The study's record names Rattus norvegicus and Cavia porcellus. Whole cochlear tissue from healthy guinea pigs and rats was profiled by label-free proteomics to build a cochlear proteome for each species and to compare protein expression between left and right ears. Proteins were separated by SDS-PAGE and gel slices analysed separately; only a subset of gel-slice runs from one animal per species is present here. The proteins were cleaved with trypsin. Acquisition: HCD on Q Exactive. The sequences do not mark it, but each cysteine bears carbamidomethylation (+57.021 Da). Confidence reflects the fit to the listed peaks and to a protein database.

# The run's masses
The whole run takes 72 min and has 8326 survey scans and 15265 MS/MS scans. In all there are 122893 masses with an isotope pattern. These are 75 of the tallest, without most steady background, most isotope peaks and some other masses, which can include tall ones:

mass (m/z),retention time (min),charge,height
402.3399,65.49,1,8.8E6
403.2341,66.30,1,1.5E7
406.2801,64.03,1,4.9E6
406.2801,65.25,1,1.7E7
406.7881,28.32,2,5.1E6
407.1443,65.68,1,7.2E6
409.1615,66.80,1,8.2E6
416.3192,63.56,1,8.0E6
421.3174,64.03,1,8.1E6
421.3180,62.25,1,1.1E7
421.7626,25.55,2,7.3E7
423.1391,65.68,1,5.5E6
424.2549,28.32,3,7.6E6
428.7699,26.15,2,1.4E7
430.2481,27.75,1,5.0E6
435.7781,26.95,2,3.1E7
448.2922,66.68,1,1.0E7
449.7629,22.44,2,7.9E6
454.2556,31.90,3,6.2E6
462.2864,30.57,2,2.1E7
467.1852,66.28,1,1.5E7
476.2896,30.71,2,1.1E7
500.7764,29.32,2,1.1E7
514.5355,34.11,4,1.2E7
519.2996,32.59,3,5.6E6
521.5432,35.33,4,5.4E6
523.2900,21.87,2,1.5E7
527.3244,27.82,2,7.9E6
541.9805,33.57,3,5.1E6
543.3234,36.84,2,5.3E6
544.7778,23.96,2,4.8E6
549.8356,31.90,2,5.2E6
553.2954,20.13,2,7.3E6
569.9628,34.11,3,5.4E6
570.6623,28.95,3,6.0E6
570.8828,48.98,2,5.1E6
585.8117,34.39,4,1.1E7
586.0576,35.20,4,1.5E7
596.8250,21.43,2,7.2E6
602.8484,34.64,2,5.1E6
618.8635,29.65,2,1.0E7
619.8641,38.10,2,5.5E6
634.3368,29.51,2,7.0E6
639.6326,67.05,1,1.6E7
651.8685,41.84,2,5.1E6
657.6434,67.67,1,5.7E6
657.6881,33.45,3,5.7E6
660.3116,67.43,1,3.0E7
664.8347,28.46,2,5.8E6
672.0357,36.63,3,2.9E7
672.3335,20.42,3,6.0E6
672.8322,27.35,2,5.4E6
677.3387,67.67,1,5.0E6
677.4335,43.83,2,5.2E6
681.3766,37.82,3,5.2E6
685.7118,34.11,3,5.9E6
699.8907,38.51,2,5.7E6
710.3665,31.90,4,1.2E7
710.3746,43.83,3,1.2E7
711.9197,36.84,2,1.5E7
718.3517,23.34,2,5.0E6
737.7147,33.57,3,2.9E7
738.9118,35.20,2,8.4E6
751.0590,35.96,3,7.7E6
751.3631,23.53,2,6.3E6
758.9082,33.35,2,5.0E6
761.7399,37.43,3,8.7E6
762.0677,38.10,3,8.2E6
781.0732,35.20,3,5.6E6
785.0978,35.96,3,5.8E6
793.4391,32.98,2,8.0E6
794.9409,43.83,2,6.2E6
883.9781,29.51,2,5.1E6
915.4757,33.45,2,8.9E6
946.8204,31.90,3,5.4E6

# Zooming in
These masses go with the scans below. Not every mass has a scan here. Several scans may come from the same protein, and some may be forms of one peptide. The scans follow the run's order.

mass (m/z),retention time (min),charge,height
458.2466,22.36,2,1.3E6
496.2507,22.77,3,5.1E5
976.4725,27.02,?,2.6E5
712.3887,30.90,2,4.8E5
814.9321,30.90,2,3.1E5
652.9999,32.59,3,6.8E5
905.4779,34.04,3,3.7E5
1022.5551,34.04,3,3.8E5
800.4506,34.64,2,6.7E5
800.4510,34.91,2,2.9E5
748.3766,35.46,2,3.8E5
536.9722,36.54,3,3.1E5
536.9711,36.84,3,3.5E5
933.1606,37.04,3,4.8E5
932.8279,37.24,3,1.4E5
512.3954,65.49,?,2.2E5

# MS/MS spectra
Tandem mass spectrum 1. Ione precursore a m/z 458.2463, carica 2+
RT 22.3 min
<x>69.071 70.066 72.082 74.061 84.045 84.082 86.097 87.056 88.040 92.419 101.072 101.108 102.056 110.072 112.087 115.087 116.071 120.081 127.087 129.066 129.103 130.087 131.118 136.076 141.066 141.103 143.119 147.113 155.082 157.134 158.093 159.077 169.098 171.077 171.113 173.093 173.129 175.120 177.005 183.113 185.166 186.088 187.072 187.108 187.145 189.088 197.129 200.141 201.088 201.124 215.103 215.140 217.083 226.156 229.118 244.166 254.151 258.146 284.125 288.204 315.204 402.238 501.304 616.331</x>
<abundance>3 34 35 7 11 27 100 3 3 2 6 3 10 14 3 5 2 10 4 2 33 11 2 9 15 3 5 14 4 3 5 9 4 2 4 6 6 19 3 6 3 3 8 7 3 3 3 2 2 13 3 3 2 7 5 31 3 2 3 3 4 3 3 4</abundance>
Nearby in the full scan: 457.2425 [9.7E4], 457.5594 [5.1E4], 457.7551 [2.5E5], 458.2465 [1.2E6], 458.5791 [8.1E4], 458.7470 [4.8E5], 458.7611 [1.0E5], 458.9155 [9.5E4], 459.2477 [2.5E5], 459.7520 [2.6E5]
Peptide call: ADLDVTGPK [99%]
Source protein: AHNAK nucleoprotein (Ahnak, A0ABK0LFP9, Rattus norvegicus)
Fragment ions:
immonium P	70.066
immonium V	72.082
immonium T	74.061
immonium K-NH3	84.082
immonium L/I	86.097
immonium D	88.040
immonium K	101.108
int. GP-CO	127.087
y1-H2O	129.103
y1-NH3	130.087
y1	147.113
int. GP	155.082
a2	159.077
int. VT-CO	173.129
int. VT-H2O	183.113
b2	187.072
int. DV-CO	187.108
int. VT	201.124
int. DV	215.103
y2-H2O	226.156
int. DL	229.118
y2	244.166
int. VTG	258.146
y4	402.238
y5	501.304
y6	616.331

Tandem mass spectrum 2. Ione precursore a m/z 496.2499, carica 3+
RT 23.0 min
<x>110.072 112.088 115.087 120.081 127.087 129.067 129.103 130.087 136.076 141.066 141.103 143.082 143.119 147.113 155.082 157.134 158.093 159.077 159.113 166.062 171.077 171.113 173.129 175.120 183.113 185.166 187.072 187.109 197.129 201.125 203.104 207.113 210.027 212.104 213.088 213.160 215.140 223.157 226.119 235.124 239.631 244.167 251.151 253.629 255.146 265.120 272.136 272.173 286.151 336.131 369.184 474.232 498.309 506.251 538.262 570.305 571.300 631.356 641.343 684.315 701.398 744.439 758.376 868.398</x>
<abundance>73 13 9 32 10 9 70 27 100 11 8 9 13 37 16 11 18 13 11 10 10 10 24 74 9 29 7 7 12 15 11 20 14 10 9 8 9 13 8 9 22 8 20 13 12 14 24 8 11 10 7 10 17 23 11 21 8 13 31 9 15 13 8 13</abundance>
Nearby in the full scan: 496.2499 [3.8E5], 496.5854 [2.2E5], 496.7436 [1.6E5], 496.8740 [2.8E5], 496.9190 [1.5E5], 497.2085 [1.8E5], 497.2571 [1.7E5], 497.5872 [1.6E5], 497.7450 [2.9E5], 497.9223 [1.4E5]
Peptide call: RDPHLACVAYER [99%]
Source protein: Clathrin heavy chain 1 (Cltc, P11442, Rattus norvegicus)
Fragment ions:
immonium H	110.072
immonium R-NH3	112.088
immonium Y	136.076
y1-NH3	158.093
y1	175.120
b4++	253.629
b2	272.136
y2-H2O	286.151
b3	369.184
b4	506.251
y4	538.262
y7	868.398

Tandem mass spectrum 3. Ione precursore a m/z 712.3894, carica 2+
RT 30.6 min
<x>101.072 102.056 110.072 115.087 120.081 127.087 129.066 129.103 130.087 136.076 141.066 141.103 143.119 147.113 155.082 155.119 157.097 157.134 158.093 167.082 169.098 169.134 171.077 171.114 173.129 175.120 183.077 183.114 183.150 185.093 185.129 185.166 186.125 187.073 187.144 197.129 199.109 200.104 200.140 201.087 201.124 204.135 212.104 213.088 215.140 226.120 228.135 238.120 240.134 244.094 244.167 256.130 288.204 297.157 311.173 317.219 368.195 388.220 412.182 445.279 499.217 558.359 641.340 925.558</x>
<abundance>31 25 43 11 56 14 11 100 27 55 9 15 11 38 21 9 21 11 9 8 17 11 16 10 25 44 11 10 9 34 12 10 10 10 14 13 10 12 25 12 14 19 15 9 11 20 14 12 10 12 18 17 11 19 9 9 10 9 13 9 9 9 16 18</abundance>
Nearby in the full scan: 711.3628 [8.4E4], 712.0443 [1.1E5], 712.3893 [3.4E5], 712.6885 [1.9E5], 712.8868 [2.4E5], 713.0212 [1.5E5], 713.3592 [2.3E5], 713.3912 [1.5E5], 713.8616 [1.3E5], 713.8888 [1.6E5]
Peptide call: SPAQDPQAALGALGK [99%]
Source protein: Valine--tRNA ligase (VARS1, A0A286XJV4, Cavia porcellus)
Fragment ions:
immonium Q	101.072
y1-H2O	129.103
y1-NH3	130.087
y1	147.113
a2	157.097
b2-H2O	167.082
b2	185.093
y2-H2O	186.125
y2	204.135
a3	228.135
b3-H2O	238.120
b3	256.130
int. PAQ	297.157
y3	317.219
int. PQAA	368.195
int. PAQD	412.182
y5	445.279
b5	499.217
y6	558.359
y10	925.558

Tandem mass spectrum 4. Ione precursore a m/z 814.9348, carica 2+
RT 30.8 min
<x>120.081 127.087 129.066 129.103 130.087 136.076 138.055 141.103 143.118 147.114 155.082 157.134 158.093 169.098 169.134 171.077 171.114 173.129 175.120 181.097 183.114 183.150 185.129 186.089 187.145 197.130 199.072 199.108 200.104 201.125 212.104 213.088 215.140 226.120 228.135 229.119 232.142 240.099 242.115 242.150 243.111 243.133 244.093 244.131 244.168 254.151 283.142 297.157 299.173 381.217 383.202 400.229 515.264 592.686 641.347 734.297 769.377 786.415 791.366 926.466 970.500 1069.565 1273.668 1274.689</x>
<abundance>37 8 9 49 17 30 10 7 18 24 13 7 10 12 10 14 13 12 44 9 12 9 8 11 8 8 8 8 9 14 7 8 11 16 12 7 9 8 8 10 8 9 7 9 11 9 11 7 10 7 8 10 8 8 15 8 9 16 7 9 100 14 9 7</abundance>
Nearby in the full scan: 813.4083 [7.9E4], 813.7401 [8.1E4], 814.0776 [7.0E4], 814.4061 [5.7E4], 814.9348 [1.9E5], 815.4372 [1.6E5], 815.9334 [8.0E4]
Peptide call: GLGQGFVPSPTSTPAGR [99%]
Source protein: Valine--tRNA ligase (VARS1, A0A286XJV4, Cavia porcellus)
Fragment ions:
immonium F	120.081
a2	143.118
y1-NH3	158.093
b2	171.114
y1	175.120
int. PAG	226.120
b3	228.135
y2	232.142
int. GQG	243.111
int. LGQ	299.173
int. VPSP	381.217
y4-NH3	383.202
y4	400.229
b7-H2O	641.347
y8	786.415
y10	970.500
y11	1069.565
y13	1273.668

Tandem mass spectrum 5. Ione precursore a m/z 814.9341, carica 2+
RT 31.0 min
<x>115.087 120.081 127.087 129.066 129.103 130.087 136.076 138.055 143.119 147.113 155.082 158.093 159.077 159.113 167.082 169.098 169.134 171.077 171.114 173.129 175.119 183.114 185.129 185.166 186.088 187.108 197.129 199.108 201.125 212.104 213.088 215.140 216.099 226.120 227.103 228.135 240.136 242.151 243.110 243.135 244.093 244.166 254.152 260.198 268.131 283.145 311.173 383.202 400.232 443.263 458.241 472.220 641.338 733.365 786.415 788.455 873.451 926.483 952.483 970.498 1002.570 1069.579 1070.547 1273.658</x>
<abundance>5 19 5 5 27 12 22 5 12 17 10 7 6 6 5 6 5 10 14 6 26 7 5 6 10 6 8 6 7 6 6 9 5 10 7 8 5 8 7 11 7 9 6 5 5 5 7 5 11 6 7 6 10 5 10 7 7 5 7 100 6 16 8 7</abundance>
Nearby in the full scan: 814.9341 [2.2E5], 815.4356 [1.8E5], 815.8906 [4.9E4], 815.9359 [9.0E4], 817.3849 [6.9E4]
The same precursor as scan 4 and at about the same time. Shared peaks include that scan's b2, b3, y1, y4, y8, y10 and y13.
Peptide call: GLGQGFVPSPTSTPAGR [99%]
Source protein: Valine--tRNA ligase (VARS1, A0A286XJV4, Cavia porcellus)
Fragment ions:
immonium F	120.081
int. AG	129.066
a2	143.119
y1-NH3	158.093
int. PA	169.098
int. VP-CO	169.134
b2	171.114
y1	175.119
int. GQ	186.088
int. VP	197.129
int. PT	199.108
int. PAG	226.120
b3	228.135
int. GQG	243.110
y4-NH3	383.202
y4	400.232
b7-H2O	641.338
y8	786.415
y9	873.451
y10-H2O	952.483
y10	970.498
y13	1273.658

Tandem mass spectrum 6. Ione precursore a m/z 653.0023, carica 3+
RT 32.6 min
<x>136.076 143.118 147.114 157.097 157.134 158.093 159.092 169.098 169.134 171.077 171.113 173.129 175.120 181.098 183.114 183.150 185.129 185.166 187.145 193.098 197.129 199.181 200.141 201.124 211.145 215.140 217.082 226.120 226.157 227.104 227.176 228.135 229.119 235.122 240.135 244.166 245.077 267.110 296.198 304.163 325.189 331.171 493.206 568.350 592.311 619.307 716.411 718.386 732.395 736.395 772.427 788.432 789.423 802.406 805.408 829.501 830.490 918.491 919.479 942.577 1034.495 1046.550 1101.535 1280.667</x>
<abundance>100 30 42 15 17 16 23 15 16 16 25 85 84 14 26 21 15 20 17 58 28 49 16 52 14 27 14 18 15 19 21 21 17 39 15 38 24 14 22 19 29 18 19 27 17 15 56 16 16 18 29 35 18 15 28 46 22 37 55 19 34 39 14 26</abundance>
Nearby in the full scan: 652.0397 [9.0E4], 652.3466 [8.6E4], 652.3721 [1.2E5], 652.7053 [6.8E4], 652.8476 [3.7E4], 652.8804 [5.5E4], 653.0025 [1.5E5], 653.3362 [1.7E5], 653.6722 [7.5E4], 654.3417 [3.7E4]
Peptide call: GYDELVPHQISVVSEER [99%]
Source protein: Glycogen debranching enzyme (AGL, H0VJR7, Cavia porcellus)
Fragment ions:
immonium Y	136.076
y1-NH3	158.093
y1	175.120
a2	193.098
y2	304.163
y10++	592.311
y5	619.307
y6	718.386
y7	805.408
y8	918.491
y9	1046.550
y11	1280.667

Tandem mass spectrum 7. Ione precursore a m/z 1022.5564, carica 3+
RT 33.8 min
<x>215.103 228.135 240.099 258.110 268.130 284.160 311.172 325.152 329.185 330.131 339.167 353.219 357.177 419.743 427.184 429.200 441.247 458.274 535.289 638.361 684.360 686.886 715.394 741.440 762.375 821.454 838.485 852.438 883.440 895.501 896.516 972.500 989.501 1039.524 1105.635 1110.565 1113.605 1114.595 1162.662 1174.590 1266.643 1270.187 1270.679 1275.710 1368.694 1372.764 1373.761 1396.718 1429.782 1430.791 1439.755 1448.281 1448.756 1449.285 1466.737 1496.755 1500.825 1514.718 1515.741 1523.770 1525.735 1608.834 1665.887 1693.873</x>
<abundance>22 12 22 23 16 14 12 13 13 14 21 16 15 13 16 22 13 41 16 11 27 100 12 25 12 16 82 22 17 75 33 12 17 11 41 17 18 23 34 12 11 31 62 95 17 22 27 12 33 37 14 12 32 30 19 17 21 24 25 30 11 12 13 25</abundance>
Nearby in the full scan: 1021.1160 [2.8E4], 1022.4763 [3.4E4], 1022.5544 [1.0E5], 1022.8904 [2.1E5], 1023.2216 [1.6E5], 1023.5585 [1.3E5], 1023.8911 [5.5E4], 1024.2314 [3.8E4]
Peptide call: GLP[Oxidation]GSVGQQGRP[Oxidation]GATGLAGPP[Oxidation]GPLGPP[Oxidation]GLP[Oxidation]GLR [35%]
Source protein: Collagen alpha-2(XI) chain (COL11A2, H0W1U7, Cavia porcellus), if the peptide is right
Fragment ions:
int. P[Oxidation]GS-H2O	240.099
int. P[Oxidation]GS	258.110
int. GPP[Oxidation]	268.130
b3	284.160
int. GPP[Oxidation]G	325.152
int. AGPP[Oxidation]	339.167
int. P[Oxidation]GSV	357.177
y8++	419.743
y4-NH3	441.247
y4	458.274
int. PP[Oxidation]GPLG	535.289
y13++	638.361
y14++	686.886
y15++	715.394
y7	741.440
y8-NH3	821.454
y8	838.485
y9	895.501
b22-NH3++	972.500
y11	1105.635
y24++	1113.605
b25++	1114.595
y12	1162.662
y27++	1270.187
y27++ 13C	1270.679
y13	1275.710
y14	1372.764
y14 13C	1373.761
y15	1429.782
y15 13C	1430.791
y31-NH3++	1439.755
y31++	1448.281
y16	1500.825
b19	1693.873

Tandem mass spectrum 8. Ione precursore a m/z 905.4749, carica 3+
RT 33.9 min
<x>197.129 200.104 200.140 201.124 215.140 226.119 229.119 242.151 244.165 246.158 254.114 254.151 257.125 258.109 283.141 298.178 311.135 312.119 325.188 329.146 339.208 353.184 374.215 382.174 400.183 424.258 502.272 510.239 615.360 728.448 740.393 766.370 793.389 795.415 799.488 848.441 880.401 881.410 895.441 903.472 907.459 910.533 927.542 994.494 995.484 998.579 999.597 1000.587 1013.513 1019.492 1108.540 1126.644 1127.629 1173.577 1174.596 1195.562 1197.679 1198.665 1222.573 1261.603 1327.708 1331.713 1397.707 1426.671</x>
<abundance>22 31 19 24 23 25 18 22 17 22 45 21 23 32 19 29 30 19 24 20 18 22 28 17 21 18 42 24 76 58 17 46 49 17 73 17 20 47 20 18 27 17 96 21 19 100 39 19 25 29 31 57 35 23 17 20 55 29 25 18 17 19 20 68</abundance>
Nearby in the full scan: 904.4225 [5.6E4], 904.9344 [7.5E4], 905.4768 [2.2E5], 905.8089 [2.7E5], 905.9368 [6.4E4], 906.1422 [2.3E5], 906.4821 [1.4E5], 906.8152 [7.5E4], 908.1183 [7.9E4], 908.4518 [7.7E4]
Peptide call: no peptide assigned

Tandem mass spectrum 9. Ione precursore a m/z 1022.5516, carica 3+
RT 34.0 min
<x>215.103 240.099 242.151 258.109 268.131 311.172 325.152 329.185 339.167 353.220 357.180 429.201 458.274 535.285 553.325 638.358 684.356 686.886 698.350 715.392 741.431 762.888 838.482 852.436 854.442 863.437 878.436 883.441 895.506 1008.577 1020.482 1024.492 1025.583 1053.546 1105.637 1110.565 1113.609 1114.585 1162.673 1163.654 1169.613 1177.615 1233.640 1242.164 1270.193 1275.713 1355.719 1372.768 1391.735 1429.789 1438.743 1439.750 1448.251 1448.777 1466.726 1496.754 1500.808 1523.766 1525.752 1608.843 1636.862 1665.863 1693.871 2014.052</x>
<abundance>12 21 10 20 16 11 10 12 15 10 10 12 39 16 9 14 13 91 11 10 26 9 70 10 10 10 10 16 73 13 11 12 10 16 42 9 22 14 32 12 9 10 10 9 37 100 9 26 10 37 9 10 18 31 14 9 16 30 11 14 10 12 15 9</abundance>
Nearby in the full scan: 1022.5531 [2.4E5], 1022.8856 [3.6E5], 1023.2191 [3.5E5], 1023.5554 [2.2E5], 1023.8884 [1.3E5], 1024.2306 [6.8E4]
Peptide call: GLP[Oxidation]GSVGQQGRP[Oxidation]GATGLAGPP[Oxidation]GPLGPP[Oxidation]GLP[Oxidation]GLR [75%]
Source protein: Collagen alpha-2(XI) chain (COL11A2, H0W1U7, Cavia porcellus), if the peptide is right
Fragment ions:
int. P[Oxidation]GS-H2O	240.099
int. GLA	242.151
int. P[Oxidation]GS	258.109
int. GPP[Oxidation]	268.131
int. GPP[Oxidation]G	325.152
int. AGPP[Oxidation]	339.167
int. P[Oxidation]GSV	357.180
y4	458.274
y11++	553.325
y13++	638.358
y14++	686.886
b15++	698.350
y15++	715.392
y7	741.431
y8	838.482
y9	895.506
y10	1008.577
b11	1053.546
y11	1105.637
y24++	1113.609
b25++	1114.585
y12	1162.673
y27++	1270.193
y13	1275.713
y14-NH3	1355.719
y14	1372.768
y30++	1391.735
y15	1429.789
y31-NH3++	1439.750
y31++	1448.251
y16	1500.808
a18	1608.843
b18	1636.862
b19	1693.871

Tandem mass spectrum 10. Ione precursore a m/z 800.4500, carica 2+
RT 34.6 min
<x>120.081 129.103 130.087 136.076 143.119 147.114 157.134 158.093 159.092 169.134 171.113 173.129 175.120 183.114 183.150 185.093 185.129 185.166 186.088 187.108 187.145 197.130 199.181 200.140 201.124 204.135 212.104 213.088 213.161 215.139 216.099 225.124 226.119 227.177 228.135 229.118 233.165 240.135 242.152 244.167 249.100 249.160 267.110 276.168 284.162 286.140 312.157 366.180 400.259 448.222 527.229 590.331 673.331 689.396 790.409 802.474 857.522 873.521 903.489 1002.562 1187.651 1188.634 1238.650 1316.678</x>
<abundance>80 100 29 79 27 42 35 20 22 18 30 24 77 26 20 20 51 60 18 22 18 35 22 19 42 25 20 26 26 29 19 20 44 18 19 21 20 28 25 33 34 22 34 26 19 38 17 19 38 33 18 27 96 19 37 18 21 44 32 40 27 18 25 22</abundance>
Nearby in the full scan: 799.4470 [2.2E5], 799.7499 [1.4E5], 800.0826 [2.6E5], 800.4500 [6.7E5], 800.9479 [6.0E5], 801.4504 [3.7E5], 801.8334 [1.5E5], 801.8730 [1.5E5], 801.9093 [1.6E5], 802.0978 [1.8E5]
Peptide call: ALVEGGGILSQVAETR [90%]
Source protein: Laminin subunit beta 2 (LAMB2, H0VFV6, Cavia porcellus)
Fragment ions:
a2	157.134
y1-NH3	158.093
y1	175.120
b2	185.129
y2	276.168
y7	790.409
y8	903.489
y12	1187.651
y13	1316.678

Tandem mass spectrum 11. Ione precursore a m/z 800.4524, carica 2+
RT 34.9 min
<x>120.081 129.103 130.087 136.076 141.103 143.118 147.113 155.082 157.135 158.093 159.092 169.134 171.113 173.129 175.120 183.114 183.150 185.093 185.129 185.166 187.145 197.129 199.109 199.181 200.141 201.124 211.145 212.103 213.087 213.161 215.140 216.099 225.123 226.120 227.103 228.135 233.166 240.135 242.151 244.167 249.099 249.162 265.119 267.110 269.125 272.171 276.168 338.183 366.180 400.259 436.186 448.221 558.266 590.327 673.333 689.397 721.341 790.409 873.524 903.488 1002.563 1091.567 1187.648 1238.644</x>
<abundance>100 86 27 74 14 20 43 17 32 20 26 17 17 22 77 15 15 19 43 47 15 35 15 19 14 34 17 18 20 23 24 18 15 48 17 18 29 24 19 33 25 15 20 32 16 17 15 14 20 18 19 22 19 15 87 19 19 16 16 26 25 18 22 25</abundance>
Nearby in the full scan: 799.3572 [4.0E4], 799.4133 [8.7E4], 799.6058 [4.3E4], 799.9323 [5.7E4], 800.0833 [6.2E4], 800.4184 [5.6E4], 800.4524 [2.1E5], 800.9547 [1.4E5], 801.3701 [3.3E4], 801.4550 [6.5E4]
Same precursor as scan 10 and at about the same time. Recurring here: that scan's b2, y1, y2, y7, y8 and y12.
Peptide call: ALVEGGGILSQVAETR [90%]
Source protein: Laminin subunit beta 2 (LAMB2, H0VFV6, Cavia porcellus)
Fragment ions:
a2	157.135
y1-NH3	158.093
y1	175.120
b2	185.129
y2	276.168
y7	790.409
y8	903.488
y12	1187.648

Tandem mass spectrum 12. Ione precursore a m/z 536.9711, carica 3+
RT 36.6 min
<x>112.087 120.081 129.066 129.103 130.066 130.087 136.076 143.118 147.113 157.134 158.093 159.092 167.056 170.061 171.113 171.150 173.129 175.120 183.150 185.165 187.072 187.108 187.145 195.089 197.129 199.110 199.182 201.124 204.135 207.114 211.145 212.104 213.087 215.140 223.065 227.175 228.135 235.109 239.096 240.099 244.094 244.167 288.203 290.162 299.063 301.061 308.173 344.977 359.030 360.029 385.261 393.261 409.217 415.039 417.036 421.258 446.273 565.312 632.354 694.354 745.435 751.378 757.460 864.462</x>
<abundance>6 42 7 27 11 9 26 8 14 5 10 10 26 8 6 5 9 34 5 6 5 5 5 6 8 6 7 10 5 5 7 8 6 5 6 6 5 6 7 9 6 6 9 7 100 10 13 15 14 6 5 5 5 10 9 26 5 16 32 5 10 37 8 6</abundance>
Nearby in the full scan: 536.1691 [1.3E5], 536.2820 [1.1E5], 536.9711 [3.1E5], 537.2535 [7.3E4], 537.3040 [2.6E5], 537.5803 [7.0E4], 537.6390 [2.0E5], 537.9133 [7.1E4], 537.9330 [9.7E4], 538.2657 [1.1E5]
Peptide call: HGLIPNLLGEGVYAR [99%]
Source protein: Glycogen debranching enzyme (AGL, H0VJR7, Cavia porcellus)
Fragment ions:
immonium R-NH3	112.087
immonium Y	136.076
y1-NH3	158.093
y1	175.120
b2	195.089
int. GEG	244.094
b3-H2O	290.162
b3	308.173
a4	393.261
y3	409.217
b4	421.258
y5	565.312
b6	632.354
y6	694.354
b7	745.435
y7	751.378
y8	864.462

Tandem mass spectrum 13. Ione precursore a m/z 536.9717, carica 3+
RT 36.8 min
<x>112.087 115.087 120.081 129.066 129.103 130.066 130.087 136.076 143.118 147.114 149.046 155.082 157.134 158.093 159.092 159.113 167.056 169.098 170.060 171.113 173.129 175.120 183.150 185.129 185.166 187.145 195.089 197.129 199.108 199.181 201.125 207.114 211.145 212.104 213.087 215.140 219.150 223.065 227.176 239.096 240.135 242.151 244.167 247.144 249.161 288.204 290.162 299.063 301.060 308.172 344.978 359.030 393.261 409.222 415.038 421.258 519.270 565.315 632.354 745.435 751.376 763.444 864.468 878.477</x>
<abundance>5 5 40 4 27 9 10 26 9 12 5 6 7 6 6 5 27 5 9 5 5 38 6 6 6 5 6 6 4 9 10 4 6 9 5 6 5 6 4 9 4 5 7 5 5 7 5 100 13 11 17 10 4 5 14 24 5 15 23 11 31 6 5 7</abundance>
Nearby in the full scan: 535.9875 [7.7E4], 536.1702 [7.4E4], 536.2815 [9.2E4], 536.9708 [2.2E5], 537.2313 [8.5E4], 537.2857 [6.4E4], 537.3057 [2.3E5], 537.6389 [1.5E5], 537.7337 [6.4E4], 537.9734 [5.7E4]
The same precursor as scan 12 and at about the same time. Shared peaks include that scan's b4, b6, b7, y1, y3, y5, y7 and y8.
Peptide call: HGLIPNLLGEGVYAR [99%]
Source protein: Glycogen debranching enzyme (AGL, H0VJR7, Cavia porcellus)
Fragment ions:
immonium R-NH3	112.087
immonium Y	136.076
y1-NH3	158.093
y1	175.120
b2	195.089
b3-H2O	290.162
b3	308.172
a4	393.261
y3	409.222
b4	421.258
y5	565.315
b6	632.354
b7	745.435
y7	751.376
y8	864.468

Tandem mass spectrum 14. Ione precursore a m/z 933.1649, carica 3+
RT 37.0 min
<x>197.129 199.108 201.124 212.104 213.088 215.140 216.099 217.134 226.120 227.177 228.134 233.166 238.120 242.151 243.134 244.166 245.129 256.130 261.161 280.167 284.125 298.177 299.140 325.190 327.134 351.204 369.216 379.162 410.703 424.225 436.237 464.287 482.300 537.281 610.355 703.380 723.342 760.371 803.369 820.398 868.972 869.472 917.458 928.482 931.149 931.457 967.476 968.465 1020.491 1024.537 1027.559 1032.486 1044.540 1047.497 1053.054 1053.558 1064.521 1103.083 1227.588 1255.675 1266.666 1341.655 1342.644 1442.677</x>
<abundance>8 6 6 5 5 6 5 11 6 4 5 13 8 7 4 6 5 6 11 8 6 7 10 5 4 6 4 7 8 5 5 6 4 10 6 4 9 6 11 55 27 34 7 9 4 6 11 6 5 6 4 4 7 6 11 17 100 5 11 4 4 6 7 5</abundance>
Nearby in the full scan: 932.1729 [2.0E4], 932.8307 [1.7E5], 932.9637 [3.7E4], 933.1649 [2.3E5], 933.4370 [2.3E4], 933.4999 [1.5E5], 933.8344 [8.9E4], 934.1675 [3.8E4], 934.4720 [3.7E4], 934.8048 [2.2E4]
Peptide call: LGPTLQGKPVTVYTNYPFPGETFNR isolated at M+1 [98%]
Source protein: Glycogen debranching enzyme (AGL, H0VJR7, Cavia porcellus)
Fragment ions:
int. PV	197.129
int. PT	199.108
int. VT	201.124
int. TL	215.140
int. TN	216.099
int. PF-CO	217.134
int. GPT-H2O	238.120
int. LQ	242.151
int. PF	245.129
int. GPT	256.130
int. PVT-H2O	280.167
int. PGE	284.125
int. PVT	298.177
b4-H2O	351.204
b4	369.216
int. YTN	379.162
y7++	410.703
y3	436.237
b5-H2O	464.287
b5	482.300
y4	537.281
b6	610.355
y6	723.342
y13++	803.369
y7	820.398
y8	967.476
y9-NH3	1047.497
y9	1064.521
y10	1227.588
y12	1442.677

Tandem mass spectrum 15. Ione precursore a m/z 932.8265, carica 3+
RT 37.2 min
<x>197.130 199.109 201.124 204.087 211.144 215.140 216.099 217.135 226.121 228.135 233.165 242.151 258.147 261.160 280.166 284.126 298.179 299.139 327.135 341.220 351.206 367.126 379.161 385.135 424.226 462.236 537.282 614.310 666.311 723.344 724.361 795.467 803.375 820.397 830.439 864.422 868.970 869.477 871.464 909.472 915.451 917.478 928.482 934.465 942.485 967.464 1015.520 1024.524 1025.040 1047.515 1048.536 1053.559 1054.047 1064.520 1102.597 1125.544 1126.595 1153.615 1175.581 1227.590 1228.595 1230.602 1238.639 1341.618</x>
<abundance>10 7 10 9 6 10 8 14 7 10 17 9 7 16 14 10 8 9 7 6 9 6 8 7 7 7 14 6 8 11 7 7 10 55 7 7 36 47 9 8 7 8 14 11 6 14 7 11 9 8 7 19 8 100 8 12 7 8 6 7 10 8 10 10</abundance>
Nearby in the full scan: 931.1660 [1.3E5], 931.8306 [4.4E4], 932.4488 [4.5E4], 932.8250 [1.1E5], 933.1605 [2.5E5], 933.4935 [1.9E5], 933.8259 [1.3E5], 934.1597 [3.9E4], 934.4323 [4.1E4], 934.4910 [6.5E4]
Peptide call: LGPTLQGKPVTVYTNYPFPGETFNR [90%]
Source protein: Glycogen debranching enzyme (AGL, H0VJR7, Cavia porcellus)
Fragment ions:
int. PVT-H2O	280.166
int. PGE	284.126
int. PVT	298.179
b4-H2O	351.206
int. YTN	379.161
y4	537.282
y5	666.311
y6	723.344
b8	795.467
y13++	803.375
y7	820.397
y8	967.464
y9	1064.520
y10	1227.590
y10 13C	1228.595
y11	1341.618

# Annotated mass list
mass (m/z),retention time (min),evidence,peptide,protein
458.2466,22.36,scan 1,ADLDVTGPK,Ahnak
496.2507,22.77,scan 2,RDPHLACVAYER,Cltc
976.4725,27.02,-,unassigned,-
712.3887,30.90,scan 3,SPAQDPQAALGALGK,VARS1
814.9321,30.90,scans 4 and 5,GLGQGFVPSPTSTPAGR,VARS1
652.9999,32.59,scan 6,GYDELVPHQISVVSEER,AGL
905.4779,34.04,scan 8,unassigned,-
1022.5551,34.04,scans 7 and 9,GLP[Oxidation]GSVGQQGRP[Oxidation]GATGLAGPP[Oxidation]GPLGPP[Oxidation]GLP[Oxidation]GLR (uncertain),"COL11A2, if the peptide is right"
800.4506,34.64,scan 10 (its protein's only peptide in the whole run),ALVEGGGILSQVAETR,LAMB2 (rests on one peptide)
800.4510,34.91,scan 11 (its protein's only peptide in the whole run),ALVEGGGILSQVAETR,LAMB2 (rests on one peptide)
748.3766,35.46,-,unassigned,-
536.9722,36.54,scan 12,HGLIPNLLGEGVYAR,AGL
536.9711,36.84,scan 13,HGLIPNLLGEGVYAR,AGL
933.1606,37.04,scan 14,LGPTLQGKPVTVYTNYPFPGETFNR isolated at M+1,AGL
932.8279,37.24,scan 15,LGPTLQGKPVTVYTNYPFPGETFNR,AGL
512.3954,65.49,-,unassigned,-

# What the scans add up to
- Scans 3, 4 and 5: 2 peptides of Valine--tRNA ligase (VARS1, A0A286XJV4, Cavia porcellus). These scans cover residues 123-137 and 963-979 of its 1288 residues.
- Scans 6, 12, 13, 14 and 15: 3 peptides of Glycogen debranching enzyme (AGL, H0VJR7, Cavia porcellus). These scans cover residues 35-59, 659-675 and 1133-1147 of its 1532 residues.